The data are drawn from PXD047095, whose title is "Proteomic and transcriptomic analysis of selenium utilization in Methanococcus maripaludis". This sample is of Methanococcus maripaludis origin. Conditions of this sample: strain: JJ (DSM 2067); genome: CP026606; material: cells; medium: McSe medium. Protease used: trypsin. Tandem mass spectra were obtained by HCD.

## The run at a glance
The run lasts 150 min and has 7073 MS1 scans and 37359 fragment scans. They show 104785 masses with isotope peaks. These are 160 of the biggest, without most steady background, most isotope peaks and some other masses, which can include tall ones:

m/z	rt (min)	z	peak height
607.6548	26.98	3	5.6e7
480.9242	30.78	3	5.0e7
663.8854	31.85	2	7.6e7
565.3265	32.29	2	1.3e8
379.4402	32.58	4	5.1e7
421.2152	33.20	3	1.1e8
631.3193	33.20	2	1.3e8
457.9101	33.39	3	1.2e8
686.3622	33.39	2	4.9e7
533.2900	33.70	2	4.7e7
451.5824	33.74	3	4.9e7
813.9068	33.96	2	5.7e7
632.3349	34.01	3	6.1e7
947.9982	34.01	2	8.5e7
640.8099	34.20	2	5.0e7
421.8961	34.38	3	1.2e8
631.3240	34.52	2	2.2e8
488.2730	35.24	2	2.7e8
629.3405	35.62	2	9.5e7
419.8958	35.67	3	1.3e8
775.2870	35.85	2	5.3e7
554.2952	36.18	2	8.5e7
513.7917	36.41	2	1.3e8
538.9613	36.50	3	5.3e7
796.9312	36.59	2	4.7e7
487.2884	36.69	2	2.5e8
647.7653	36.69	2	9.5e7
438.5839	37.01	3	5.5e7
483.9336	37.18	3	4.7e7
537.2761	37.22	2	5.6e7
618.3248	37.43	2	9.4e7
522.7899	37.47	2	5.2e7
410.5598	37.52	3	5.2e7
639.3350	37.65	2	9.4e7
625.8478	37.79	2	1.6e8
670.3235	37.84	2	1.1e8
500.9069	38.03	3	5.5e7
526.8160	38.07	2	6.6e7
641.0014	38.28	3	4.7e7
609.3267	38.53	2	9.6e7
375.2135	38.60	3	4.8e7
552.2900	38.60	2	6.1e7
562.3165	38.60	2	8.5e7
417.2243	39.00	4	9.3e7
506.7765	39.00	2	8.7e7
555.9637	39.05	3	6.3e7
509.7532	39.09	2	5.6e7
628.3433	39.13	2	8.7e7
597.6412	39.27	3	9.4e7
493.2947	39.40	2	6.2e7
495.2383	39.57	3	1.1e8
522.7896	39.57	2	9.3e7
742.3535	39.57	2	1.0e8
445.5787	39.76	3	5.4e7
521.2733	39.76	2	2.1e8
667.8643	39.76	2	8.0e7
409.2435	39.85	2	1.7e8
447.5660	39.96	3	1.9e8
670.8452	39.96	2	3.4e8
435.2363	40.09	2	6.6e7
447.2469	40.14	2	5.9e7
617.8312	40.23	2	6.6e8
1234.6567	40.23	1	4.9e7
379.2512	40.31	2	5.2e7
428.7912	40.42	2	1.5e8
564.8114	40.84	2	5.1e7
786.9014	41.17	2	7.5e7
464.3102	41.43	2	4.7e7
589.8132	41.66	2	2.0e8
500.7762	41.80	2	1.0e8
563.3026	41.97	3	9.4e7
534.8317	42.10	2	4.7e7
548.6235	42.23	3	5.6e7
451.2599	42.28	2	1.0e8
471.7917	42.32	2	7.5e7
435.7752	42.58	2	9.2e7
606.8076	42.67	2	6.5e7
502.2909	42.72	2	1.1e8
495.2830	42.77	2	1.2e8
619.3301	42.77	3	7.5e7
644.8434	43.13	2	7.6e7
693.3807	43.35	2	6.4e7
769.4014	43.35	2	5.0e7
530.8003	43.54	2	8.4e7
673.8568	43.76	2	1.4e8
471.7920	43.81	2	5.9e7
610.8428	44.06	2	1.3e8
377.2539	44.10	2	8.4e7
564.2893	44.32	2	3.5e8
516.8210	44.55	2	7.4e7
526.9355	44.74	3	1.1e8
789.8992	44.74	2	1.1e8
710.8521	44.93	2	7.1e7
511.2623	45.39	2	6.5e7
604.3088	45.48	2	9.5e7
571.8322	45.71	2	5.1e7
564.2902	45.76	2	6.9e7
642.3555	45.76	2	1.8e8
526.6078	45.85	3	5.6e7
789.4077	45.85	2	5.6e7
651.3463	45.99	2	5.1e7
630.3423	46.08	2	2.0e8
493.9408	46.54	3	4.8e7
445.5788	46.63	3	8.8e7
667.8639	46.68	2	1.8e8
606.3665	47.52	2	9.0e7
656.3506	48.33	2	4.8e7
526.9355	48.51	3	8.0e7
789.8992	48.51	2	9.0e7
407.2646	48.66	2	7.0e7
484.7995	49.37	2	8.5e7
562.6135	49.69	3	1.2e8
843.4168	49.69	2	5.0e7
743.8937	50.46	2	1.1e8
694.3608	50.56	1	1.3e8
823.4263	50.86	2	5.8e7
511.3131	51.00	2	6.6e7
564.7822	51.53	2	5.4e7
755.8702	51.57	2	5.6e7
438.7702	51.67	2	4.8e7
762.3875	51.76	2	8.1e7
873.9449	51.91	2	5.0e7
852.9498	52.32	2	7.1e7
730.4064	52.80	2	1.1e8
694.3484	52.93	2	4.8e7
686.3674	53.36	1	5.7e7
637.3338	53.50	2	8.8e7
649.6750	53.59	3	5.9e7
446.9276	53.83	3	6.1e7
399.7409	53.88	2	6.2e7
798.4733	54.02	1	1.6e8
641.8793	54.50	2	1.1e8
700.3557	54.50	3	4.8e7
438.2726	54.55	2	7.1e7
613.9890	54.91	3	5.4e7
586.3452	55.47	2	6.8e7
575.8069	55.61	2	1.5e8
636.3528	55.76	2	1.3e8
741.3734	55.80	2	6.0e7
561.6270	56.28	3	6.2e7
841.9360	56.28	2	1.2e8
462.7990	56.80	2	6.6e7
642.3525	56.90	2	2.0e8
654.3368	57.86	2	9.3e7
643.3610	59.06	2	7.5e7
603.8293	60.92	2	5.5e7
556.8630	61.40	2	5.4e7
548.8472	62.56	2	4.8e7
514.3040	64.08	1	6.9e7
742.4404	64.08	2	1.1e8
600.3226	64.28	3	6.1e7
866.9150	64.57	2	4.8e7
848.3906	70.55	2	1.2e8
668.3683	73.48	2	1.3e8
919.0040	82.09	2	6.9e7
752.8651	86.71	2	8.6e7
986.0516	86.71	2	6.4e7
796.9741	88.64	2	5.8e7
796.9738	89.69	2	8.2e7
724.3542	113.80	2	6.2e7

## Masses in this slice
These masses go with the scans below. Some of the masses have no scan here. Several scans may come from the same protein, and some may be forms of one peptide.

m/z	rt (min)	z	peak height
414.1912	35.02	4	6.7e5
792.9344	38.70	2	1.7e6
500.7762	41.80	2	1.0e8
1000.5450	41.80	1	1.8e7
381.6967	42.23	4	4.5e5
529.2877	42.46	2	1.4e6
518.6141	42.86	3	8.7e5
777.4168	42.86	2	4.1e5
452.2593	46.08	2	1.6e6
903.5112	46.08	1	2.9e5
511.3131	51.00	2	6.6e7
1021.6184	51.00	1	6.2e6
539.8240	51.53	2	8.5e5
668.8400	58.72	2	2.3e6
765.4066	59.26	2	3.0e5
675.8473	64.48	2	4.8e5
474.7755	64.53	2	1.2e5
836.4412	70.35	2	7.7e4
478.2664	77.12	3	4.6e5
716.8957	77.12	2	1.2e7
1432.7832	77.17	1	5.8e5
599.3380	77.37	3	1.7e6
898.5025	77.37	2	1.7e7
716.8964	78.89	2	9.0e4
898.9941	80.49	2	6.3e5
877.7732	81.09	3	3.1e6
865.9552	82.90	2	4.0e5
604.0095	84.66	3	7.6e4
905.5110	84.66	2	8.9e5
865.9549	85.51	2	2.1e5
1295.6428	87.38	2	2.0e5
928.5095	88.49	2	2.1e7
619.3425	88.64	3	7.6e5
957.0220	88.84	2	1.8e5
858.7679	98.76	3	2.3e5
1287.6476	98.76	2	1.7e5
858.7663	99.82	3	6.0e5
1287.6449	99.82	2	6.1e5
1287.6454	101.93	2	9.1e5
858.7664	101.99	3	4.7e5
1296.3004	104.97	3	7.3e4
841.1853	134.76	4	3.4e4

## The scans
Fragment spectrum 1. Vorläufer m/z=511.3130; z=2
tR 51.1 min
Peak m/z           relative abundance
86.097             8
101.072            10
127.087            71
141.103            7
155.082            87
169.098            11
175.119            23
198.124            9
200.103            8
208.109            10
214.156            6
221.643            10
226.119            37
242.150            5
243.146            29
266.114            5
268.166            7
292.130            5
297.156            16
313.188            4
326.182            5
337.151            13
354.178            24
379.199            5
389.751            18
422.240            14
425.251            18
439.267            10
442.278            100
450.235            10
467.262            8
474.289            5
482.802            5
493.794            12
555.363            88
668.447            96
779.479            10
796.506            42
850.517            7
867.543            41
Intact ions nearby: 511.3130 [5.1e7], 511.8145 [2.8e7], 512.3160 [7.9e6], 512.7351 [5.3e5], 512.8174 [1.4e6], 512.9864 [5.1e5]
Leading candidate: GPAQIIPAVR
Match confidence: firm, 99%
Identified fragments: {"442.278": "y4+", "668.447": "y6+", "555.363": "y5+", "155.082": "b2+", "127.087": "a2+", "796.506": "y7+", "867.543": "y8+", "226.119": "b3+", "354.178": "b4+", "175.119": "y1+", "425.251": "y4-NH3+", "297.156": "internal-PAQ", "337.151": "b4-NH3+", "169.098": "internal-PA", "779.479": "y7-NH3+", "439.267": "a5+", "208.109": "b3-H2O+", "101.072": "Q immonium", "450.235": "b5-NH3+", "198.124": "a3+", "467.262": "b5+", "86.097": "L/I immonium", "200.103": "internal-AQ", "141.103": "internal-PA-CO", "850.517": "y8-NH3+", "268.166": "internal-PAV", "214.156": "internal-QI-CO", "482.802": "y9++", "326.182": "a4+", "474.289": "y9-NH3++", "242.150": "internal-QI", "313.188": "internal-AQI"}

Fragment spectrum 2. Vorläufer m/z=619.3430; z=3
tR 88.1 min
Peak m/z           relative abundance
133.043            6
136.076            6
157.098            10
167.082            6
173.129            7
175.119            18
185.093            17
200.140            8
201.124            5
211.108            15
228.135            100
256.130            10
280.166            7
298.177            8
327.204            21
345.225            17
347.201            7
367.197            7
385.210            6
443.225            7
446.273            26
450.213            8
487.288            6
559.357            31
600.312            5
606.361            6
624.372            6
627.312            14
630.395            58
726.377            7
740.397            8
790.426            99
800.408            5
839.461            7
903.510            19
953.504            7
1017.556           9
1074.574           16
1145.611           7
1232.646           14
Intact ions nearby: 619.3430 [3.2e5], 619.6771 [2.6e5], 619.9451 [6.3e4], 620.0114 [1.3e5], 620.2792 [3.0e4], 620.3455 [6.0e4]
Leading candidate: VQVPSISAGNIC[Carbamidomethyl]ALTGLR
Match confidence: firm, 99%
Identified fragments: {"228.135": "b2+", "790.426": "y7+", "630.395": "y6+", "559.357": "y5+", "446.273": "y4+", "327.204": "b3+", "903.510": "y8+", "175.119": "y1+", "345.225": "y3+", "185.093": "internal-PS", "1074.574": "y10+", "211.108": "b2-NH3+", "1232.646": "y12+", "157.098": "internal-PS-CO", "1017.556": "y9+", "298.177": "internal-PSI", "200.140": "a2+", "173.129": "internal-SI-CO", "1145.611": "y11+", "280.166": "internal-PSI-H2O", "953.504": "b10+", "839.461": "b9+", "167.082": "internal-PS-H2O", "624.372": "b6+", "133.043": "C(cam) immonium", "385.210": "internal-PSIS", "606.361": "b6-H2O+", "201.124": "internal-SI"}

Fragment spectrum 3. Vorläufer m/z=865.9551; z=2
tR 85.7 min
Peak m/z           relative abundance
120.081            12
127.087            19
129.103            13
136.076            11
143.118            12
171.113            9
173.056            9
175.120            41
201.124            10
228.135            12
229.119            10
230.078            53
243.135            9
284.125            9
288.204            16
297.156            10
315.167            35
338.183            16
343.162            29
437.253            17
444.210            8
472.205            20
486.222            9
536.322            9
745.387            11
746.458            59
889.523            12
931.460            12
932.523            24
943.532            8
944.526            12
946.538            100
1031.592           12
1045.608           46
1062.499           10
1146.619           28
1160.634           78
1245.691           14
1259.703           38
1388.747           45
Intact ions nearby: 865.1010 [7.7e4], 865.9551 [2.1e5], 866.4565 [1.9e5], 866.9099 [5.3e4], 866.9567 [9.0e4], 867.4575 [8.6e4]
Leading candidate: DGGIEVDVGE[Methyl]PIVVYR
Match confidence: good, 90%
Identified fragments: {"946.538": "y8+", "1160.634": "y10+", "746.458": "y6+", "230.078": "b3+", "1045.608": "y9+", "1388.747": "y12+", "175.120": "y1+", "1259.703": "y11+", "315.167": "a4+", "343.162": "b4+", "472.205": "b5+", "437.253": "y3+", "338.183": "y2+", "889.523": "y7+", "228.135": "internal-GGI", "143.118": "internal-GI-CO", "136.076": "Y immonium", "229.119": "internal-EV", "201.124": "internal-EV-CO", "536.322": "y4+", "173.056": "b2+", "171.113": "internal-GI", "243.135": "internal-IE", "444.210": "a5+"}

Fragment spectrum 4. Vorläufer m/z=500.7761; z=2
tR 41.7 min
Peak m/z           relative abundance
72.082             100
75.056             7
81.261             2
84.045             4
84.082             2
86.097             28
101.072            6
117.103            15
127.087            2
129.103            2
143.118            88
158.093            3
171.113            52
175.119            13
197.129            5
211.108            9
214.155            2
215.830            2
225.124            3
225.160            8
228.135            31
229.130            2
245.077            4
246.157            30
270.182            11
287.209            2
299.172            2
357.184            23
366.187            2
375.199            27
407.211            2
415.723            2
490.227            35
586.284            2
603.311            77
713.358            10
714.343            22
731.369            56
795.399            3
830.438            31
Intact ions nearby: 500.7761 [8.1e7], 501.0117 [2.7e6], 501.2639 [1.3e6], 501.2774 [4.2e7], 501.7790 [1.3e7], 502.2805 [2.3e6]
Leading candidate: GIVQLDEAR
Match confidence: firm, 99%
Identified fragments: {"72.082": "V immonium", "143.118": "a2+", "603.311": "y5+", "731.369": "y6+", "171.113": "b2+", "490.227": "y4+", "228.135": "internal-VQ", "830.438": "y7+", "246.157": "y2+", "86.097": "L/I immonium", "375.199": "y3+", "714.343": "y6-NH3+", "175.119": "y1+", "270.182": "b3+", "713.358": "y6-H2O+", "101.072": "Q immonium", "84.045": "E-H2O immonium", "245.077": "internal-DE", "158.093": "y1-NH3+", "229.130": "y2-NH3+", "586.284": "y5-NH3+", "415.723": "y7++", "366.187": "y6++", "407.211": "y7-NH3++"}

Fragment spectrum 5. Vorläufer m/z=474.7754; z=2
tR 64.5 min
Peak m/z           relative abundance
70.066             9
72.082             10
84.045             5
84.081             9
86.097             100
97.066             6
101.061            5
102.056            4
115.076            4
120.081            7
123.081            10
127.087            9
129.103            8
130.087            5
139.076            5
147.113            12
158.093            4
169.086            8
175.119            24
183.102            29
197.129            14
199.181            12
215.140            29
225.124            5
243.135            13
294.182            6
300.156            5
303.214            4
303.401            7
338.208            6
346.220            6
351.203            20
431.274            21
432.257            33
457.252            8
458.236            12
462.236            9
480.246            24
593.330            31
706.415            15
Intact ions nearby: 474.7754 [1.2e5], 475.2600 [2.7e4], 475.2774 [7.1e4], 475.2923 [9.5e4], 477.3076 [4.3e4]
Leading candidate: ELIIEGFK
Match confidence: firm, 99%
Identified fragments: {"86.097": "L/I immonium", "593.330": "y5+", "215.140": "a2+", "480.246": "y4+", "351.203": "y3+", "706.415": "y6+", "243.135": "b2+", "147.113": "y1+", "462.236": "y4-H2O+", "84.081": "K-NH3 immonium", "129.103": "y1-H2O+", "120.081": "F immonium", "294.182": "y2+", "338.208": "b3-H2O+", "225.124": "b2-H2O+", "300.156": "internal-IEG", "84.045": "E-H2O immonium", "130.087": "y1-NH3+", "102.056": "a1+"}

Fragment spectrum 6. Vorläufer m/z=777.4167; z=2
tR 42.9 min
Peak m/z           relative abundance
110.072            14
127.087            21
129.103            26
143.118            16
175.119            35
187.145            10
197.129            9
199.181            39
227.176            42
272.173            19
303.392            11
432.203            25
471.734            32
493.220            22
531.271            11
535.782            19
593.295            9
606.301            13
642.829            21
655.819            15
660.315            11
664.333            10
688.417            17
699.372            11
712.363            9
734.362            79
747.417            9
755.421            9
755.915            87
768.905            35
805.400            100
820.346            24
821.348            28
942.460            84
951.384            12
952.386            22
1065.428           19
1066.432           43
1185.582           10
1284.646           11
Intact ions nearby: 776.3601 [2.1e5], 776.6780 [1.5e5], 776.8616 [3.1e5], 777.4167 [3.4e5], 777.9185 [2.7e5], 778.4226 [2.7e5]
Leading candidate: no confident match

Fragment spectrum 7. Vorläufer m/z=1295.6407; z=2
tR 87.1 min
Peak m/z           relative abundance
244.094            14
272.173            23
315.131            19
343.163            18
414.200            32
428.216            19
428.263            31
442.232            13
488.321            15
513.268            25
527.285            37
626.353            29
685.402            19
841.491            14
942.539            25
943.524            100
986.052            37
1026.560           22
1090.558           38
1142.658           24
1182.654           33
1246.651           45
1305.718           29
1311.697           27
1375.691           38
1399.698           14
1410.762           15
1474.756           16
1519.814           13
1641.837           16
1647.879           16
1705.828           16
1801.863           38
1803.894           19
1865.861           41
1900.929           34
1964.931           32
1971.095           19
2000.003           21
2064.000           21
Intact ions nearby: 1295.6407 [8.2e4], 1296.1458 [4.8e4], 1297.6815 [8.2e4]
Leading candidate: AIDGAVVVC[Carbamidomethyl]C[Carbamidomethyl]AVEGVM[Oxidation]PQTETVLR
Match confidence: good, 90%
Identified fragments: {"943.524": "y8+", "1246.651": "y11+", "1865.861": "y16+", "1801.863": "y16-CH4SO+", "1090.558": "y9+", "1375.691": "y12+", "527.285": "b6+", "1900.929": "y17-CH4SO+", "1182.654": "y11-CH4SO+", "1964.931": "y17+", "626.353": "b7+", "1311.697": "y12-CH4SO+", "1026.560": "y9-CH4SO+", "2000.003": "y18-CH4SO+", "2064.000": "y18+", "428.216": "b5+", "343.163": "internal-DGAV", "1474.756": "y13+", "1705.828": "y15+", "1641.837": "y15-CH4SO+", "1410.762": "y13-CH4SO+", "488.321": "y4+", "244.094": "internal-DGA"}

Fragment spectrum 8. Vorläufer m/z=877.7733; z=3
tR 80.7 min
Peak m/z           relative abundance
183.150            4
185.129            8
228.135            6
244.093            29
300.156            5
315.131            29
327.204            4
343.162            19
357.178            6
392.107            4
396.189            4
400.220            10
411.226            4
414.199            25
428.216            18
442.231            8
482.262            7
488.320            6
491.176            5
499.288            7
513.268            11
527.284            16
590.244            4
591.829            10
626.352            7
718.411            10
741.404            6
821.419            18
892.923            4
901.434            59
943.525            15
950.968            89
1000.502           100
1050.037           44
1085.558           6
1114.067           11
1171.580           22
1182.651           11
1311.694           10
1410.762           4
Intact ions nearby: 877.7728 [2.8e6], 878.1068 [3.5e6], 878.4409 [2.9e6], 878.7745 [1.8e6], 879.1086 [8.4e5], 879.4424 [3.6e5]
Leading candidate: unknown

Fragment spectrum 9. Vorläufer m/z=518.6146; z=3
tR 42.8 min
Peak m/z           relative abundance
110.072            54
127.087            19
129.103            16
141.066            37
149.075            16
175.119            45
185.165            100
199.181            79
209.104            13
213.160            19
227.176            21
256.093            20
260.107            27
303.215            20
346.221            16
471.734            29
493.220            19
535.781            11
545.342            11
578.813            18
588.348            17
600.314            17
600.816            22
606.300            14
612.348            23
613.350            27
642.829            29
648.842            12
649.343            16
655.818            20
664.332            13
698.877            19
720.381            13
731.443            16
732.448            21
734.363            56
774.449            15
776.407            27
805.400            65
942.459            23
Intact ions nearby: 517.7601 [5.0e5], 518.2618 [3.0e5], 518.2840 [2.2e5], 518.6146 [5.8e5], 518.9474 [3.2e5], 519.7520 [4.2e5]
Leading candidate: IIVDK[Carbamyl]HAGAISAC[Carbamidomethyl]R
Match confidence: speculative, 25%
Other contenders: [Carbamyl]-IIVDKHAGAISAC[Carbamidomethyl]R (speculative, 15%); another sequence or form (tentative, 60%)
Localization is not certain.
Identified fragments for the first candidate: {"185.165": "internal-IV-CO", "199.181": "a2+", "805.400": "y8+", "734.363": "y7+", "110.072": "H immonium", "175.119": "y1+", "471.734": "y9++", "942.459": "y9+", "227.176": "b2+", "655.818": "y12-NH3++", "213.160": "internal-IV", "493.220": "y4+", "606.300": "y5+", "664.332": "y12++", "209.104": "internal-HA"}

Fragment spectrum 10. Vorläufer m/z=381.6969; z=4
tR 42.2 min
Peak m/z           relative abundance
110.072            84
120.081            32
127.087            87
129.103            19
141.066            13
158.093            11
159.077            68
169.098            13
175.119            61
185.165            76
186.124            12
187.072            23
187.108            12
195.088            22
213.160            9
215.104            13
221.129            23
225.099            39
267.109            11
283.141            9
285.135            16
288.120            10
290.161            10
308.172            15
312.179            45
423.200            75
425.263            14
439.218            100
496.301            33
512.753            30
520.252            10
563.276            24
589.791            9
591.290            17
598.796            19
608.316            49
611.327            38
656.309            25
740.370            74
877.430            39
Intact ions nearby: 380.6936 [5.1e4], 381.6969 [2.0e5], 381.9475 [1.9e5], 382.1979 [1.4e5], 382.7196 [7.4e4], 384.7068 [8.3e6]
Leading candidate: LVDATFHEDAIHR
Match confidence: firm, 99%
Identified fragments: {"439.218": "y7++", "110.072": "H immonium", "185.165": "a2+", "740.370": "y6+", "159.077": "internal-DA-CO", "175.119": "y1+", "312.179": "y2+", "877.430": "y7+", "611.327": "y5+", "496.301": "y4+", "120.081": "F immonium", "512.753": "y8++", "656.309": "y11++", "563.276": "y9++", "187.072": "internal-DA", "598.796": "y10++", "285.135": "internal-FH", "425.263": "y3+", "215.104": "internal-VD", "187.108": "internal-VD-CO", "158.093": "y1-NH3+", "267.109": "internal-HE", "288.120": "internal-DAT", "213.160": "b2+", "589.791": "y10-H2O++"}

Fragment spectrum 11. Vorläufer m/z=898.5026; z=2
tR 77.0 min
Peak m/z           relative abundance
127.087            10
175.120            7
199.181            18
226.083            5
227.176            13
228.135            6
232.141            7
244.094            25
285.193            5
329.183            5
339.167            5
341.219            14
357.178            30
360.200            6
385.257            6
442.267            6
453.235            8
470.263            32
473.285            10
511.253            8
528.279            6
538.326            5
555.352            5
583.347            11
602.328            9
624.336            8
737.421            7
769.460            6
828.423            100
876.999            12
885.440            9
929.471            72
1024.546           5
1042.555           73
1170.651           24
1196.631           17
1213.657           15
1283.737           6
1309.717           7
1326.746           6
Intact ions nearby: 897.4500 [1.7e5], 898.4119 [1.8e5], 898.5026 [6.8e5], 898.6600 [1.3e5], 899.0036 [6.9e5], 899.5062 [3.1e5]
Leading candidate: LINELK[Carbamyl]LTPEELQGR
Match confidence: good, 90%
Identified fragments: {"828.423": "y7+", "1042.555": "y9+", "929.471": "y8+", "470.263": "b4+", "357.178": "internal-INE", "244.094": "internal-NE", "199.181": "a2+", "1196.631": "y10-NH3+", "1213.657": "y10+", "341.219": "b3+", "227.176": "b2+", "583.347": "b5+", "473.285": "y4+", "602.328": "y5+", "453.235": "b4-NH3+", "737.421": "b6-NH3+", "175.120": "y1+", "232.141": "y2+", "1309.717": "y11-NH3+", "360.200": "y3+", "228.135": "internal-IN", "442.267": "a4+", "528.279": "internal-NELK[Carbamyl]", "1326.746": "y11+", "226.083": "internal-NE-H2O", "555.352": "a5+", "339.167": "internal-INE-H2O", "285.193": "internal-LK[Carbamyl]", "1024.546": "y9-H2O+"}

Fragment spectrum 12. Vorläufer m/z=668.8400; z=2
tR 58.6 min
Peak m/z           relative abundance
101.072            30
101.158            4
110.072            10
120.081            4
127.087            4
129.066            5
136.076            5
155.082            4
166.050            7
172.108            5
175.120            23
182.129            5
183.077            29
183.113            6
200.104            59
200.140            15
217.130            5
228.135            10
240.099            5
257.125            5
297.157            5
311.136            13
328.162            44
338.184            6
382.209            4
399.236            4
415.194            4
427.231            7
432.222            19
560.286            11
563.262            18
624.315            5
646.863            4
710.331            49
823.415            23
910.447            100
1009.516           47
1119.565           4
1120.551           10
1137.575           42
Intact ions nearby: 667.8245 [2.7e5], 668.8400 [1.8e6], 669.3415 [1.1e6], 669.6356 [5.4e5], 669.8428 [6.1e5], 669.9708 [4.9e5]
Leading candidate: AQQVSIFMGAER
Match confidence: firm, 99%
Identified fragments: {"910.447": "y8+", "200.104": "b2+", "710.331": "y6+", "1009.516": "y9+", "328.162": "b3+", "1137.575": "y10+", "101.072": "Q immonium", "183.077": "b2-NH3+", "823.415": "y7+", "175.120": "y1+", "432.222": "y4+", "563.262": "y5+", "200.140": "internal-QV-CO", "311.136": "b3-NH3+", "560.286": "y10-H2O++", "228.135": "internal-QV", "1120.551": "y10-NH3+", "427.231": "b4+", "257.125": "internal-QQ", "129.066": "internal-GA", "624.315": "y11-H2O++", "172.108": "a2+", "120.081": "F immonium", "1119.565": "y10-H2O+", "415.194": "y4-NH3+", "399.236": "a4+"}

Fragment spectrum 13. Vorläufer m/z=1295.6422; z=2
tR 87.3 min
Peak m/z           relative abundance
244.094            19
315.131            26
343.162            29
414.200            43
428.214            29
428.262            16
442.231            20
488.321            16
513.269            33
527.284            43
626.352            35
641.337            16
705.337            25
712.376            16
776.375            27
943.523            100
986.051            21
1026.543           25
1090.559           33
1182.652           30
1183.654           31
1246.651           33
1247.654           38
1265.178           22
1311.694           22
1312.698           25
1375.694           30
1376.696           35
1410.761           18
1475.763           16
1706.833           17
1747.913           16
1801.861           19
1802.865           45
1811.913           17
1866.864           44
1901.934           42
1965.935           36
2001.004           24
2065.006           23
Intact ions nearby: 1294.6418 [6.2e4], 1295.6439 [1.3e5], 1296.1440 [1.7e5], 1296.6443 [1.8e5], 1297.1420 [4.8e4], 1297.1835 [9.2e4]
Same precursor as scan 7 and at about the same time. Recurring here: scan 7's b5+, b6+, b7+, y4+, y8+, y9+, y11+ and y12+.
Leading candidate: AIDGAVVVC[Carbamidomethyl]C[Carbamidomethyl]AVEGVM[Oxidation]PQTETVLR
Match confidence: good, 90%
Identified fragments: {"943.523": "y8+", "527.284": "b6+", "1247.654": "y11+ M+1", "626.352": "b7+", "1376.696": "y12+ M+1", "1246.651": "y11+", "1090.559": "y9+", "1183.654": "y11-CH4SO+ M+1", "1182.652": "y11-CH4SO+", "1375.694": "y12+", "428.214": "b5+", "343.162": "internal-DGAV", "1312.698": "y12-CH4SO+ M+1", "1311.694": "y12-CH4SO+", "1801.861": "y16-CH4SO+", "244.094": "internal-DGA", "1410.761": "y13-CH4SO+", "488.321": "y4+"}

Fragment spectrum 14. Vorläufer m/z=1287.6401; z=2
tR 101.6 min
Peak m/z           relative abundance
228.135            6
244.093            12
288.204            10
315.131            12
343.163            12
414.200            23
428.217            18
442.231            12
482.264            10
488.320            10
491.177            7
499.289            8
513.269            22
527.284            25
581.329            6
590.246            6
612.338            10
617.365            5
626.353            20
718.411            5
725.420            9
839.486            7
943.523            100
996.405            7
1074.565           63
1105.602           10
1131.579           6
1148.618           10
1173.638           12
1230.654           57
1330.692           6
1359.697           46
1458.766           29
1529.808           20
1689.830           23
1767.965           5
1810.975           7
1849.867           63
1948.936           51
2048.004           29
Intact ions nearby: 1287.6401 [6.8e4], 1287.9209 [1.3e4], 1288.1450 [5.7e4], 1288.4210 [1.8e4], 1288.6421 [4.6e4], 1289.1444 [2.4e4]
Relative to scan 7, this peptide measures about 16.00 Da lighter. The peaks in common include that scan's b5+, b6+, b7+, y4+ and y8+. Shifted by that mass: scan 7's y9+ to 1074.565, y11+ to 1230.654, y12+ to 1359.697, y13+ to 1458.766, y15+ to 1689.830.
Leading candidate: AIDGAVVVC[Carbamidomethyl]C[Carbamidomethyl]AVEGVMPQTETVLR
Match confidence: firm, 99%
Identified fragments: {"943.523": "y8+", "1074.565": "y9+", "1849.867": "y16+", "1230.654": "y11+", "1948.936": "y17+", "1359.697": "y12+", "1458.766": "y13+", "2048.004": "y18+", "527.284": "b6+", "1689.830": "y15+", "1529.808": "y14+", "626.353": "b7+", "428.217": "b5+", "1173.638": "y10+", "343.163": "internal-DGAV", "244.093": "internal-DGA", "288.204": "y2+", "488.320": "y4+", "725.420": "b8+", "499.289": "a6+", "491.177": "internal-VC[Carbamidomethyl]C[Carbamidomethyl]A", "228.135": "internal-GAV", "718.411": "y6+", "617.365": "y5+"}

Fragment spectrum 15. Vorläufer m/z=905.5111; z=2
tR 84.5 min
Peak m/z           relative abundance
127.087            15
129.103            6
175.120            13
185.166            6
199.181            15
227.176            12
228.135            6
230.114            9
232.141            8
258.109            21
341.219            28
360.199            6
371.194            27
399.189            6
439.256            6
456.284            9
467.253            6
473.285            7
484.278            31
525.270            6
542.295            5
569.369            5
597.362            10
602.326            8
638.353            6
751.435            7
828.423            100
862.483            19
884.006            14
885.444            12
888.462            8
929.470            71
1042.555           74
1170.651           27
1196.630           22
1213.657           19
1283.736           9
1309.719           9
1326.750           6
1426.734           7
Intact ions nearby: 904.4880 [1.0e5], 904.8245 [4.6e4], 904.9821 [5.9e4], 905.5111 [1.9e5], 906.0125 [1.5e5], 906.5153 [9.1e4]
Against scan 11, this peptide measures about 14.02 Da heavier. Recurring here: scan 11's y1+, y2+, y3+, y4+, y5+, y7+, y8+ and y9+.
Leading candidate: LINE[Carbamidomethyl]LKLTPEELQGR
Match confidence: good, 90%
Identified fragments: {"828.423": "y7+", "1042.555": "y9+", "929.470": "y8+", "341.219": "b3+", "371.194": "internal-ELQ", "1170.651": "y10+", "199.181": "a2+", "175.120": "y1+", "227.176": "b2+", "1283.736": "y11+", "602.326": "y5+", "232.141": "y2+", "473.285": "y4+", "751.435": "b6-NH3+", "360.199": "y3+", "228.135": "internal-IN", "542.295": "internal-NE[Carbamidomethyl]LK"}

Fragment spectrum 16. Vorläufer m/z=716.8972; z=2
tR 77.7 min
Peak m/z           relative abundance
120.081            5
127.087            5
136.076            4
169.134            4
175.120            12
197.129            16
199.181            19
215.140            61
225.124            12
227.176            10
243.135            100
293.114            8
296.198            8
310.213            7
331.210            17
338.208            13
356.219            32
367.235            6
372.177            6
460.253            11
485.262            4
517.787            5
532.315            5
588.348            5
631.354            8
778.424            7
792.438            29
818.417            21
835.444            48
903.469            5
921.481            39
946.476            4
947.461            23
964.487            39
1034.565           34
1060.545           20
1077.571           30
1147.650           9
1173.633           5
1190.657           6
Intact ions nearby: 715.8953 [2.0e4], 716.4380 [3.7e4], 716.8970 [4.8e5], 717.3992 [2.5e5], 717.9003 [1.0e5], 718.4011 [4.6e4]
Compared with scan 5, this peptide measures about 484.24 Da heavier. The peaks in common include scan 5's b2+. Moved by the same mass: that scan's y1+ to 631.354 (y5+ here), y2+ to 778.424 (y6+ here), y3+ to 835.444 (y7+ here), y4+ to 964.487 (y8+ here), y5+ to 1077.571 (y9+ here).
Leading candidate: ELIIEGFK[Carbamyl]EGVR
Match confidence: good, 90%
Identified fragments: {"243.135": "b2+", "215.140": "a2+", "835.444": "y7+", "964.487": "y8+", "356.219": "b3+", "1077.571": "y9+", "947.461": "y8-NH3+", "818.417": "y7-NH3+", "1060.545": "y9-NH3+", "199.181": "internal-LI-CO", "331.210": "y3+", "338.208": "b3-H2O+", "175.120": "y1+", "225.124": "b2-H2O+", "460.253": "y4+", "227.176": "internal-LI", "631.354": "y5+", "778.424": "y6+", "1190.657": "y10+", "1173.633": "y10-NH3+", "120.081": "F immonium", "946.476": "y8-H2O+"}

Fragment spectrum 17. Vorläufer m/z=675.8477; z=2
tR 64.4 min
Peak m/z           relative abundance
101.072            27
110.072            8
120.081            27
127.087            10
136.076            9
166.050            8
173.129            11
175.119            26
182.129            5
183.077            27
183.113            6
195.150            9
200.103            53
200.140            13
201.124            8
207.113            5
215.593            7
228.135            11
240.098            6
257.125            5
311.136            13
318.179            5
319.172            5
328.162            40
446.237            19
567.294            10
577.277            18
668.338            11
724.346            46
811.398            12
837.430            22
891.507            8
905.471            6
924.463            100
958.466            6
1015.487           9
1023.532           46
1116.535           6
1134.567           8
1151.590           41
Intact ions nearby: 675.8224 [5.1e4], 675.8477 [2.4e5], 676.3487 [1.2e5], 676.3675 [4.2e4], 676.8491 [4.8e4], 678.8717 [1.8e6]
Against scan 12, this peptide measures about 14.02 Da heavier. The peaks in common include that scan's b2+, b3+ and y1+. Moved by the same mass: that scan's y4+ to 446.237, y5+ to 577.277, y6+ to 724.346, y7+ to 837.430, y8+ to 924.463.
Leading candidate: AQQVSIFMGAE[Methyl]R
Match confidence: good, 90%
Identified fragments: {"924.463": "y8+", "200.103": "b2+", "724.346": "y6+", "1023.532": "y9+", "1151.590": "y10+", "328.162": "b3+", "101.072": "Q immonium", "120.081": "F immonium", "183.077": "b2-NH3+", "175.119": "y1+", "837.430": "y7+", "446.237": "y4+", "577.277": "y5+", "200.140": "internal-QV-CO", "311.136": "b3-NH3+", "228.135": "internal-QV", "173.129": "internal-SI-CO", "567.294": "y10-H2O++", "1134.567": "y10-NH3+", "201.124": "internal-SI", "183.113": "internal-SI-H2O", "318.179": "y2+", "257.125": "internal-QQ"}

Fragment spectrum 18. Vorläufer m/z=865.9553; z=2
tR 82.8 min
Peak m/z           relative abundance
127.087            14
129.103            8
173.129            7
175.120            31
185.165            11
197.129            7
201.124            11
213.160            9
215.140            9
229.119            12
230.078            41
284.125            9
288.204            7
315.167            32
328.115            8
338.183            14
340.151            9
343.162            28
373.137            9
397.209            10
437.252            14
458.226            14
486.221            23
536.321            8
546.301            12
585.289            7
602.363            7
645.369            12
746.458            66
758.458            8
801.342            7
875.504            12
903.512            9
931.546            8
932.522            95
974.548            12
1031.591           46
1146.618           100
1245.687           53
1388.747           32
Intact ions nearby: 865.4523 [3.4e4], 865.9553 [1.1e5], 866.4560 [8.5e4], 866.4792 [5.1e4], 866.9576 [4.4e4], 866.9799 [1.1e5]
Same precursor as scan 3, but 3 min earlier. A modification may sit on another residue here, which would move the fragments between the two sites. The peaks in common include that scan's b3+, b4+, y1+, y2+, y3+, y4+, y6+ and y12+.
Leading candidate: DGGIE[Methyl]VDVGEPIVVYR
Match confidence: good, 90%
Identified fragments: {"1146.618": "y10+", "932.522": "y8+", "746.458": "y6+", "1245.687": "y11+", "1031.591": "y9+", "230.078": "b3+", "315.167": "a4+", "1388.747": "y12+", "175.120": "y1+", "343.162": "b4+", "486.221": "b5+", "437.252": "y3+", "458.226": "a5+", "338.183": "y2+", "875.504": "y7+", "185.165": "internal-IV-CO", "397.209": "internal-GEPI", "284.125": "internal-GEP", "213.160": "internal-IV", "536.321": "y4+", "585.289": "b6+"}

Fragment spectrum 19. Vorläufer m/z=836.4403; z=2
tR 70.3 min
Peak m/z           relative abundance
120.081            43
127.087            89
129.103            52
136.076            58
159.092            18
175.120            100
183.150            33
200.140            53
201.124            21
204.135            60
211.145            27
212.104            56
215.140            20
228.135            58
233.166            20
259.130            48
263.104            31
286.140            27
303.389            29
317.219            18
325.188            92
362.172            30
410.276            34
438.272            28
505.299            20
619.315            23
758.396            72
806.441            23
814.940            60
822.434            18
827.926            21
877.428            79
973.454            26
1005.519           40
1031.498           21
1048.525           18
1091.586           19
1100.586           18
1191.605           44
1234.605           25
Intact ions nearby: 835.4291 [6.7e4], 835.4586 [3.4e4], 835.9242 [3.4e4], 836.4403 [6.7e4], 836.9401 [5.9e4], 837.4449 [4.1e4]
Leading candidate: IPNIWK[Carbamyl]GDAESTIGK
Match confidence: good, 90%
Identified fragments: {"325.188": "b3+", "877.428": "y9+", "204.135": "y2+", "129.103": "y1-H2O+", "410.276": "a4+", "183.150": "a2+", "438.272": "b4+", "211.145": "b2+", "1234.605": "y11+", "1031.498": "y10-NH3+", "827.926": "parent-NH3++", "505.299": "y5+", "1048.525": "y10+", "159.092": "W immonium", "317.219": "y3+"}

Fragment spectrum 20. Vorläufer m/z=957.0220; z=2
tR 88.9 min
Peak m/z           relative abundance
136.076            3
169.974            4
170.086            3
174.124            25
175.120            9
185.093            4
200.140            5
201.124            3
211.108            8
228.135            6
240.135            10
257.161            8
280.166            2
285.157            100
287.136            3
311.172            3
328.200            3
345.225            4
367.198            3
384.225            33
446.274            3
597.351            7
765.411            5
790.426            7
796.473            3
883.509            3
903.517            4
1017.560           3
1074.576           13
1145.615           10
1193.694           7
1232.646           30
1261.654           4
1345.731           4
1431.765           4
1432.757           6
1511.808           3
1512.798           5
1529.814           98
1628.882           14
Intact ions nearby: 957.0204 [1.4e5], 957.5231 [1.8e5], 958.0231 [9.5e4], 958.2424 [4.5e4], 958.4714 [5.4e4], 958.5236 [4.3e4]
Compared with scan 2, this peptide measures about 57.02 Da heavier. The peaks in common include scan 2's y3+, y4+, y7+, y8+, y9+, y10+, y11+ and y12+. Moved by the same mass: scan 2's b2+ to 285.157, b3+ to 384.225.
Leading candidate: [Carbamidomethyl]-VQVPSISAGNIC[Carbamidomethyl]ALTGLR
Match confidence: fair, 70%
Other contenders: another sequence or form (speculative, 30%)
Identified fragments: {"285.157": "b2+", "1529.814": "y15+", "384.225": "b3+", "1232.646": "y12+", "1628.882": "y16+", "1074.576": "y10+", "1145.615": "y11+", "175.120": "y1+", "257.161": "a2+", "790.426": "y7+", "1432.757": "y14+", "228.135": "internal-QV", "1512.798": "y15-NH3+", "200.140": "internal-QV-CO", "765.411": "y15++", "185.093": "internal-PS", "1345.731": "y13+", "903.517": "y8+", "345.225": "y3+", "446.274": "y4+", "1017.560": "y9+", "328.200": "y3-NH3+", "1511.808": "y15-H2O+", "367.198": "b3-NH3+", "201.124": "internal-SI"}

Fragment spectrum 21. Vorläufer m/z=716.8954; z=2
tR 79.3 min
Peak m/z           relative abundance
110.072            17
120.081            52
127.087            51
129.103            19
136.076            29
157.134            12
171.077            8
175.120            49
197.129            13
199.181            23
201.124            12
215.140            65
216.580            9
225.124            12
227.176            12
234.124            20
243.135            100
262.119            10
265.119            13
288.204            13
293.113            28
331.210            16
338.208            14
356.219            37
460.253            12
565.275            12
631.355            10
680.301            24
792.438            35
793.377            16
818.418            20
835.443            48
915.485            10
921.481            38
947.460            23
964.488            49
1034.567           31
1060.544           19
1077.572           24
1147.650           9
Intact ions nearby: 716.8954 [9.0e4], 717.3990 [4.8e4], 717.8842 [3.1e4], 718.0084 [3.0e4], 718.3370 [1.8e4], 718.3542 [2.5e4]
Same precursor as scan 16, but 2 min later. Recurring here: that scan's b3+, y1+, y3+, y4+, y5+, y7+, y8+ and y9+.
Leading candidate: ELIIEGFK[Carbamyl]EGVR
Match confidence: good, 90%
Identified fragments: {"243.135": "b2+", "215.140": "a2+", "120.081": "F immonium", "175.120": "y1+", "964.488": "y8+", "835.443": "y7+", "356.219": "b3+", "1077.572": "y9+", "947.460": "y8-NH3+", "199.181": "internal-LI-CO", "818.418": "y7-NH3+", "1060.544": "y9-NH3+", "331.210": "y3+", "338.208": "b3-H2O+", "225.124": "b2-H2O+", "460.253": "y4+", "227.176": "internal-LI", "631.355": "y5+"}

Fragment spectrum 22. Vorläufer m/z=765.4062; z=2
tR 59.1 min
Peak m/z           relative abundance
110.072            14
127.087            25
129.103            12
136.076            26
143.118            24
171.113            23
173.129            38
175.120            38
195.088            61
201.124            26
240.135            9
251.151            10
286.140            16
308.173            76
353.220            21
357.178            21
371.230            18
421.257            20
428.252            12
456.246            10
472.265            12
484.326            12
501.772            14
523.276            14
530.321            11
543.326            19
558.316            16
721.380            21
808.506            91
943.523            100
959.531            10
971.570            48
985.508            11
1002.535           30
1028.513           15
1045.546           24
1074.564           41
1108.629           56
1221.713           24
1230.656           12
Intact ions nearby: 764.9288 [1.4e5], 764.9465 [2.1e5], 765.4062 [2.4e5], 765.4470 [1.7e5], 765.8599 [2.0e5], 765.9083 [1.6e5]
Compared with scan 14, this peptide measures about 1044.47 Da lighter. Recurring here: scan 14's y8+, y9+ and y11+.
Leading candidate: AVEGVMPQTETVLR
Match confidence: good, 90%
Identified fragments: {"943.523": "y8+", "1074.564": "y9+", "175.120": "y1+", "143.118": "a2+", "171.113": "b2+", "357.178": "b4+", "721.380": "y13-NH3++", "286.140": "internal-VEG", "472.265": "y8++", "1230.656": "y11+", "428.252": "a5+", "456.246": "b5+"}

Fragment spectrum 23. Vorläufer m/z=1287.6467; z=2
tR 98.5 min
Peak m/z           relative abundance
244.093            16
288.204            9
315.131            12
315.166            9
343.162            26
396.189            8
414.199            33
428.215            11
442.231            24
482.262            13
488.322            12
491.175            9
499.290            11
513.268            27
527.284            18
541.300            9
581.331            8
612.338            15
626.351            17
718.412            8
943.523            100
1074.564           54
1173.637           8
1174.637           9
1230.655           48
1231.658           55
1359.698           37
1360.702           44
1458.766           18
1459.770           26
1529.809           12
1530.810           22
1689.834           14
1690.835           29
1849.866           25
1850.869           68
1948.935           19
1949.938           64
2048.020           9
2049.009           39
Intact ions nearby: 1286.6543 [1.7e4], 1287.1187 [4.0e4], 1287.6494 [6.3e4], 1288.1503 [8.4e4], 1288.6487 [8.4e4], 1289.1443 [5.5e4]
The same precursor as scan 14, but 3 min earlier. The peaks in common include that scan's y11+, y12+, y13+, y14+, y15+, y16+, y17+ and y18+.
Leading candidate: AIDGAVVVC[Carbamidomethyl]C[Carbamidomethyl]AVEGVMPQTETVLR
Match confidence: firm, 99%
Identified fragments: {"943.523": "y8+", "1231.658": "y11+ M+1", "1074.564": "y9+", "1230.655": "y11+", "1360.702": "y12+ M+1", "1359.698": "y12+", "1459.770": "y13+ M+1", "343.162": "internal-DGAV", "1849.866": "y16+", "1530.810": "y14+ M+1", "1948.935": "y17+", "527.284": "b6+", "1458.766": "y13+", "626.351": "b7+", "244.093": "internal-DGA", "1689.834": "y15+", "1529.809": "y14+", "488.322": "y4+", "428.215": "b5+", "499.290": "a6+", "1174.637": "y10+ M+1", "2048.020": "y18+", "491.175": "internal-VC[Carbamidomethyl]C[Carbamidomethyl]A", "288.204": "y2+", "1173.637": "y10+", "718.412": "y6+"}

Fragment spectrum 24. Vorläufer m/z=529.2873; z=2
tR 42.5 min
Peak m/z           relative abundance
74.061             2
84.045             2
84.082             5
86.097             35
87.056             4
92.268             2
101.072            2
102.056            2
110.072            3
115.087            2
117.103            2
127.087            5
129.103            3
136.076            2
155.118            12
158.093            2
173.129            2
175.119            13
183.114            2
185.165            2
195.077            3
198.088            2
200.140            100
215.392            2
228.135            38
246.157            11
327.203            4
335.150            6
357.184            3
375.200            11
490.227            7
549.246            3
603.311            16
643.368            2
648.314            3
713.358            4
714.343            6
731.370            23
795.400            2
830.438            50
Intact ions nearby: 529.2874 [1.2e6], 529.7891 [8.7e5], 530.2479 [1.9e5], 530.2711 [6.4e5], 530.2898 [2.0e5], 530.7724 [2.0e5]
Against scan 4, the neutral mass is about 57.02 Da heavier. Shared peaks include scan 4's y1+, y2+, y3+, y4+, y5+, y6+ and y7+. Moved by the same mass: scan 4's b2+ to 228.135, b3+ to 327.203.
Leading candidate: [Carbamidomethyl]-GIVQLDEAR
Match confidence: fair, 70%
Other contenders: another sequence or form (speculative, 30%)
Identified fragments: {"200.140": "a2+", "830.438": "y7+", "228.135": "b2+", "86.097": "L/I immonium", "731.370": "y6+", "603.311": "y5+", "175.119": "y1+", "375.200": "y3+", "246.157": "y2+", "490.227": "y4+", "714.343": "y6-NH3+", "327.203": "b3+", "87.056": "a1+", "713.358": "y6-H2O+", "84.045": "E-H2O immonium", "158.093": "y1-NH3+", "101.072": "Q immonium", "102.056": "E immonium"}

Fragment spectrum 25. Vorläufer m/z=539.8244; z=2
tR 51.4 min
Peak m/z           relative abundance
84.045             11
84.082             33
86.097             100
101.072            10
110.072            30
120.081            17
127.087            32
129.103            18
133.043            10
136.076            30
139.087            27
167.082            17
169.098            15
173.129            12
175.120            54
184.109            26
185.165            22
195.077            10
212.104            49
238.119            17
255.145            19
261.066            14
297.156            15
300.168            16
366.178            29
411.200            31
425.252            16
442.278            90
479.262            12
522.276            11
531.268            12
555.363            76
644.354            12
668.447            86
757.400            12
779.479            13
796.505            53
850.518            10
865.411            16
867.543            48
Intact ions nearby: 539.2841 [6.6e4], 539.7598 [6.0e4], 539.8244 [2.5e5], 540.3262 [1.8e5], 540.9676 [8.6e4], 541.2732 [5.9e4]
Compared with scan 1, this peptide measures about 57.02 Da heavier. Recurring here: that scan's y1+, y4+, y5+, y6+, y7+ and y8+. Moved by the same mass: scan 1's b2+ to 212.104, b4+ to 411.200.
Leading candidate: [Carbamidomethyl]-GPAQIIPAVR
Match confidence: tentative, 55%
Other contenders: another sequence or form (tentative, 45%)
Identified fragments: {"86.097": "L/I immonium", "442.278": "y4+", "668.447": "y6+", "555.363": "y5+", "175.120": "y1+", "796.505": "y7+", "212.104": "b2+", "867.543": "y8+", "411.200": "b4+", "184.109": "a2+", "255.145": "a3+", "425.252": "y4-NH3+", "297.156": "internal-PAQ", "169.098": "internal-PA", "779.479": "y7-NH3+", "84.045": "Q-NH3 immonium", "850.518": "y8-NH3+", "101.072": "Q immonium"}

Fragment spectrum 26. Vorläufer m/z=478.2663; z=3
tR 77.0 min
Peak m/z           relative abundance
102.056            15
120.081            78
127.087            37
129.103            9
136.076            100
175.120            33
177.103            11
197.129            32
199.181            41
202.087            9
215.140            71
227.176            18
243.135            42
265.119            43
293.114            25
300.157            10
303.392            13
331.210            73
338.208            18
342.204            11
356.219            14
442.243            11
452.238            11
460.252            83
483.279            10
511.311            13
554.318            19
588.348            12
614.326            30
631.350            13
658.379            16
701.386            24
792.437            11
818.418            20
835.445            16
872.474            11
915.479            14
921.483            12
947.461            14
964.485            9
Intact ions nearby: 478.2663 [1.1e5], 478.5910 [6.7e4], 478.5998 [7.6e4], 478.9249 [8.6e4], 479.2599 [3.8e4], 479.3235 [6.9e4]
The same neutral mass as scan 21, in a different charge state, but 2 min earlier. Shared peaks include scan 21's b2+, b3+, y1+, y3+, y4+, y5+, y7+ and y8+.
Leading candidate: ELIIEGFK[Carbamyl]EGVR
Match confidence: good, 90%
Identified fragments: {"460.252": "y4+", "120.081": "F immonium", "331.210": "y3+", "215.140": "a2+", "243.135": "b2+", "199.181": "internal-LI-CO", "175.120": "y1+", "614.326": "y5-NH3+", "818.418": "y7-NH3+", "338.208": "b3-H2O+", "227.176": "internal-LI", "835.445": "y7+", "102.056": "a1+", "356.219": "b3+", "947.461": "y8-NH3+", "631.350": "y5+", "442.243": "y4-H2O+", "300.157": "internal-IEG", "964.485": "y8+"}

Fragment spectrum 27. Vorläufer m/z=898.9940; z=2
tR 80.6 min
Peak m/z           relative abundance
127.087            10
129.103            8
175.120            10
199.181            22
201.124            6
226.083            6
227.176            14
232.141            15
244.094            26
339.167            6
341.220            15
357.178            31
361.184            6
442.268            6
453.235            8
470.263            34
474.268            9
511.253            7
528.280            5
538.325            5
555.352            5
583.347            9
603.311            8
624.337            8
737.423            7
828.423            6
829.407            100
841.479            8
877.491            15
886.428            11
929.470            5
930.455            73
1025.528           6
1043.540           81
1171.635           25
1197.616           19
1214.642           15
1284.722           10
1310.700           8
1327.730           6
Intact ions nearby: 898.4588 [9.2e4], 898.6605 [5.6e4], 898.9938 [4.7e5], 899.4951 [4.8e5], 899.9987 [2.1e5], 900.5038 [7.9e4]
Leading candidate: no peptide assigned

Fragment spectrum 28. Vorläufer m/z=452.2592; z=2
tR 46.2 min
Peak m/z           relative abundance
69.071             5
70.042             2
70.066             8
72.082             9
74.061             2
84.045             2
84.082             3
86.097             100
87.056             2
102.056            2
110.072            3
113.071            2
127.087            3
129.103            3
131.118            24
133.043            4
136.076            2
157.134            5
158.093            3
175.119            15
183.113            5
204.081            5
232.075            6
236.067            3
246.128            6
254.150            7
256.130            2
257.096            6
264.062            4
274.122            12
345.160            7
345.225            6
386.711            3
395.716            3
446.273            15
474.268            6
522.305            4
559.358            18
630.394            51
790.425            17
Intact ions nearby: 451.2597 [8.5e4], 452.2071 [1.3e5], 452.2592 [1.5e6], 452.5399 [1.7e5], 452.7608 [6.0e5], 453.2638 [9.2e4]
Compared with scan 2, the neutral mass is about 952.50 Da lighter. The peaks in common include scan 2's y1+, y3+, y4+, y5+, y6+ and y7+.
Leading candidate: IC[Carbamidomethyl]ALTGLR
Match confidence: firm, 99%
Identified fragments: {"86.097": "L/I immonium", "630.394": "y6+", "559.358": "y5+", "790.425": "y7+", "446.273": "y4+", "175.119": "y1+", "274.122": "b2+", "345.160": "b3+", "246.128": "a2+", "345.225": "y3+", "232.075": "internal-C[Carbamidomethyl]A", "204.081": "internal-C[Carbamidomethyl]A-CO", "133.043": "C(cam) immonium", "395.716": "y7++", "158.093": "y1-NH3+", "386.711": "y7-H2O++", "74.061": "T immonium"}

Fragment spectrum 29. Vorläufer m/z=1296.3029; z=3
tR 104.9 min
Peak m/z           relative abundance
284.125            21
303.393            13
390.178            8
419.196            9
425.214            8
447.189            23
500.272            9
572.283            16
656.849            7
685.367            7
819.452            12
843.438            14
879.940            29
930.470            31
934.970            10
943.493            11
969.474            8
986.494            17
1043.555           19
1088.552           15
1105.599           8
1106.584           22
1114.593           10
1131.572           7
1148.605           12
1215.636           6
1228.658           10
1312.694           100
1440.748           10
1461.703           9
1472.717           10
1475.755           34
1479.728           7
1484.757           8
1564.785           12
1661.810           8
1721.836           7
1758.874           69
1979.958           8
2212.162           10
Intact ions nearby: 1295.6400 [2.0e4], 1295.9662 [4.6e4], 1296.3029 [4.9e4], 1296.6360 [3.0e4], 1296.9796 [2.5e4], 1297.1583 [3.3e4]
Leading candidate: EATAGETVC[Carbamidomethyl]SPSEILEPGFESLSHTSEPVITVAIEAK selected as M+1
Match confidence: tentative, 60%
Other contenders: another sequence or form (tentative, 40%)
Identified fragments: {"1475.755": "y28-NH3++", "1106.584": "y21++", "284.125": "b3-H2O+", "2212.162": "y21+", "1440.748": "y27++"}

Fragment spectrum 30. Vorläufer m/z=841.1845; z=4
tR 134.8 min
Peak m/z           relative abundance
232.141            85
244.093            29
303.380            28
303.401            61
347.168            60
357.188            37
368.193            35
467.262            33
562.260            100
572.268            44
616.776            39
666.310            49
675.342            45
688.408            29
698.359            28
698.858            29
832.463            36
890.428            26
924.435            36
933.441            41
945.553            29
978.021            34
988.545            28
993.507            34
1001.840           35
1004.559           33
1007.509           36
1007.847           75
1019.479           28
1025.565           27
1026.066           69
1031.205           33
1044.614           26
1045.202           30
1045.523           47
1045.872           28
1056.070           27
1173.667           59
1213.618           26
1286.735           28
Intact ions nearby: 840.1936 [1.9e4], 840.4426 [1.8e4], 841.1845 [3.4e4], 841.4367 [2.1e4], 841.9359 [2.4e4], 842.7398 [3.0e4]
Leading candidate: VEINEETGEHLISGMGELHIEVITNTK[Carbamyl]IGR
Match confidence: speculative, 30%
Other contenders: another sequence or form (fair, 70%)
Identified fragments: {"232.141": "y2+", "1007.847": "y27+++ M+1", "1173.667": "y10+", "1007.509": "y27+++", "832.463": "y7+", "1045.202": "y28+++", "945.553": "y8+", "1286.735": "y11+", "1056.070": "y19++", "1044.614": "y9+"}

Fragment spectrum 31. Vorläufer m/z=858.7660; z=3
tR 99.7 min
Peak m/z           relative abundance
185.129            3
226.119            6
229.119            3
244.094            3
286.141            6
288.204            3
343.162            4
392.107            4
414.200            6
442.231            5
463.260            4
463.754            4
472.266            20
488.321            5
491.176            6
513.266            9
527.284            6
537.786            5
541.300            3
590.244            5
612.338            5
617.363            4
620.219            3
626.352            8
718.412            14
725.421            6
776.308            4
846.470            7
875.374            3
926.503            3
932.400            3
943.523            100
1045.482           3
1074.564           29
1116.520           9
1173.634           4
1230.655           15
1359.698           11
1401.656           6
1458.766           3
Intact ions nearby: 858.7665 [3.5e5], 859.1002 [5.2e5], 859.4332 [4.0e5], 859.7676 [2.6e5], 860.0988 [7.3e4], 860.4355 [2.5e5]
The same neutral mass as scan 23, in a different charge state. Recurring here: scan 23's y4+, y6+, y8+, y9+, y10+, y11+, y12+ and y13+.
Leading candidate: AIDGAVVVC[Carbamidomethyl]C[Carbamidomethyl]AVEGVMPQTETVLR
Match confidence: firm, 99%
Identified fragments: {"943.523": "y8+", "1074.564": "y9+", "472.266": "y8++", "1230.655": "y11+", "718.412": "y6+", "1359.698": "y12+", "1116.520": "b11+", "626.352": "b7+", "846.470": "y7+", "286.141": "internal-IDG", "527.284": "b6+", "1401.656": "b14+", "725.421": "b8+", "226.119": "internal-PQ", "491.176": "internal-VC[Carbamidomethyl]C[Carbamidomethyl]A", "537.786": "y9++", "488.321": "y4+", "343.162": "internal-DGAV", "392.107": "internal-C[Carbamidomethyl]C[Carbamidomethyl]A", "463.754": "y8-NH3++", "617.363": "y5+", "1173.634": "y10+", "463.260": "y8-H2O++", "1045.482": "b10+", "229.119": "internal-ID", "185.129": "b2+", "288.204": "y2+", "244.094": "internal-DGA", "1458.766": "y13+", "926.503": "y8-NH3+"}

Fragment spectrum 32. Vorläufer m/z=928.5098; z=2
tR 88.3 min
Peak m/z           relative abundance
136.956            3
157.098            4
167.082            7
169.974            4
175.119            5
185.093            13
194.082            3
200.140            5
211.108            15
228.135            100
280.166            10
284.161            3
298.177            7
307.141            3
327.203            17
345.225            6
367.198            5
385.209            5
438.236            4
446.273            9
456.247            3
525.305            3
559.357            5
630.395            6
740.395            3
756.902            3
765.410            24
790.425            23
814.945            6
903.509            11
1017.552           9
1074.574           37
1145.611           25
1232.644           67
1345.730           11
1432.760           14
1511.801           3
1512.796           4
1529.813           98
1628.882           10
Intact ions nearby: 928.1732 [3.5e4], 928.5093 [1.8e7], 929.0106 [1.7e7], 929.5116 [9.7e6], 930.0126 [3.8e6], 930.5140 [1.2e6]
Same neutral mass as scan 2, at another charge and at about the same time. Shared peaks include scan 2's y5+, y6+, y7+, y8+, y9+, y10+, y11+ and y12+.
Leading candidate: VQVPSISAGNIC[Carbamidomethyl]ALTGLR
Match confidence: firm, 99%
Identified fragments: {"228.135": "b2+", "1529.813": "y15+", "1232.644": "y12+", "1074.574": "y10+", "1145.611": "y11+", "765.410": "y15++", "790.425": "y7+", "327.203": "b3+", "211.108": "b2-NH3+", "1432.760": "y14+", "185.093": "internal-PS", "903.509": "y8+", "1345.730": "y13+", "280.166": "internal-PSI-H2O", "1628.882": "y16+", "1017.552": "y9+", "446.273": "y4+", "298.177": "internal-PSI", "167.082": "internal-PS-H2O", "814.945": "y16++", "630.395": "y6+", "345.225": "y3+", "385.209": "internal-PSIS", "559.357": "y5+", "175.119": "y1+", "200.140": "a2+", "157.098": "internal-PS-CO", "1512.796": "y15-NH3+", "456.247": "internal-PSISA", "1511.801": "b15+", "284.161": "internal-VPS", "756.902": "y15-NH3++"}

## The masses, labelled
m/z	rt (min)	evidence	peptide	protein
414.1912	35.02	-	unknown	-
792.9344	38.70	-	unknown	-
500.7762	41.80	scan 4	GIVQLDEAR	fusA
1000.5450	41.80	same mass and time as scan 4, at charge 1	GIVQLDEAR	fusA
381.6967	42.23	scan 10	LVDATFHEDAIHR	fusA
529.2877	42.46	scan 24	[Carbamidomethyl]-GIVQLDEAR (uncertain)	fusA, if the peptide is right
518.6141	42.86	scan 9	IIVDK[Carbamyl]HAGAISAC[Carbamidomethyl]R (only a guess)	fusA, if the peptide is right
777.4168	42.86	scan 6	unknown	-
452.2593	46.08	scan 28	IC[Carbamidomethyl]ALTGLR	fusA
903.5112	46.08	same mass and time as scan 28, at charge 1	IC[Carbamidomethyl]ALTGLR	fusA
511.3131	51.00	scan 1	GPAQIIPAVR	fusA
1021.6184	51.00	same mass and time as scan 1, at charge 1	GPAQIIPAVR	fusA
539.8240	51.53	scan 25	[Carbamidomethyl]-GPAQIIPAVR (uncertain)	fusA, if the peptide is right
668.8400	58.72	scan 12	AQQVSIFMGAER	fusA
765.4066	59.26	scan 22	AVEGVMPQTETVLR	fusA
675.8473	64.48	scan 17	AQQVSIFMGAE[Methyl]R	fusA
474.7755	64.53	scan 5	ELIIEGFK	fusA
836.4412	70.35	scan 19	IPNIWK[Carbamyl]GDAESTIGK	fusA
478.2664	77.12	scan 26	ELIIEGFK[Carbamyl]EGVR	fusA
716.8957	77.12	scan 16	ELIIEGFK[Carbamyl]EGVR	fusA
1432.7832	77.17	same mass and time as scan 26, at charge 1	ELIIEGFK[Carbamyl]EGVR	fusA
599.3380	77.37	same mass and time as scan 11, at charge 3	LINELK[Carbamyl]LTPEELQGR	fusA
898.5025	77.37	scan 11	LINELK[Carbamyl]LTPEELQGR	fusA
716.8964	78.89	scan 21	ELIIEGFK[Carbamyl]EGVR	fusA
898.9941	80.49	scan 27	unknown	-
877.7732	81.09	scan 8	unknown	-
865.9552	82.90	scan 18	DGGIE[Methyl]VDVGEPIVVYR	fusA
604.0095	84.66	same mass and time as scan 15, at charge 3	LINE[Carbamidomethyl]LKLTPEELQGR	fusA
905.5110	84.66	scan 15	LINE[Carbamidomethyl]LKLTPEELQGR	fusA
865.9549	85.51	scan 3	DGGIEVDVGE[Methyl]PIVVYR	fusA
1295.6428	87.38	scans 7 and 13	AIDGAVVVC[Carbamidomethyl]C[Carbamidomethyl]AVEGVM[Oxidation]PQTETVLR	fusA
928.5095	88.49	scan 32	VQVPSISAGNIC[Carbamidomethyl]ALTGLR	fusA
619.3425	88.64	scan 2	VQVPSISAGNIC[Carbamidomethyl]ALTGLR	fusA
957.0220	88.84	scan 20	[Carbamidomethyl]-VQVPSISAGNIC[Carbamidomethyl]ALTGLR (uncertain)	fusA, if the peptide is right
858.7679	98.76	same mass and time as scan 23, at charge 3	AIDGAVVVC[Carbamidomethyl]C[Carbamidomethyl]AVEGVMPQTETVLR	fusA
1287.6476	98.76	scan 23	AIDGAVVVC[Carbamidomethyl]C[Carbamidomethyl]AVEGVMPQTETVLR	fusA
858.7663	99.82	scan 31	AIDGAVVVC[Carbamidomethyl]C[Carbamidomethyl]AVEGVMPQTETVLR	fusA
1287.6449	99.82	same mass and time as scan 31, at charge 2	AIDGAVVVC[Carbamidomethyl]C[Carbamidomethyl]AVEGVMPQTETVLR	fusA
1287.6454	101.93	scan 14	AIDGAVVVC[Carbamidomethyl]C[Carbamidomethyl]AVEGVMPQTETVLR	fusA
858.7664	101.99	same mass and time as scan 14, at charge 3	AIDGAVVVC[Carbamidomethyl]C[Carbamidomethyl]AVEGVMPQTETVLR	fusA
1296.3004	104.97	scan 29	EATAGETVC[Carbamidomethyl]SPSEILEPGFESLSHTSEPVITVAIEAK selected as M+1 (uncertain)	fusA, if the peptide is right
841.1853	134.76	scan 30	VEINEETGEHLISGMGELHIEVITNTK[Carbamyl]IGR (only a guess)	fusA, if the peptide is right

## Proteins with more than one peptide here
- Scans 1, 2, 3, 4, 5, 7, 10, 11, 12, 13, 14, 15, 16, 17, 18, 19, 21, 22, 23, 26, 28, 31 and 32: 13 peptides of Elongation factor 2 (fusA, Q6LXI2). These scans cover residues 111-134, 153-167, 267-281, 335-364, 455-470, 556-576 and 592-614 of its 727 residues. Scans 9, 20, 24, 25, 29 and 30 may belong here too.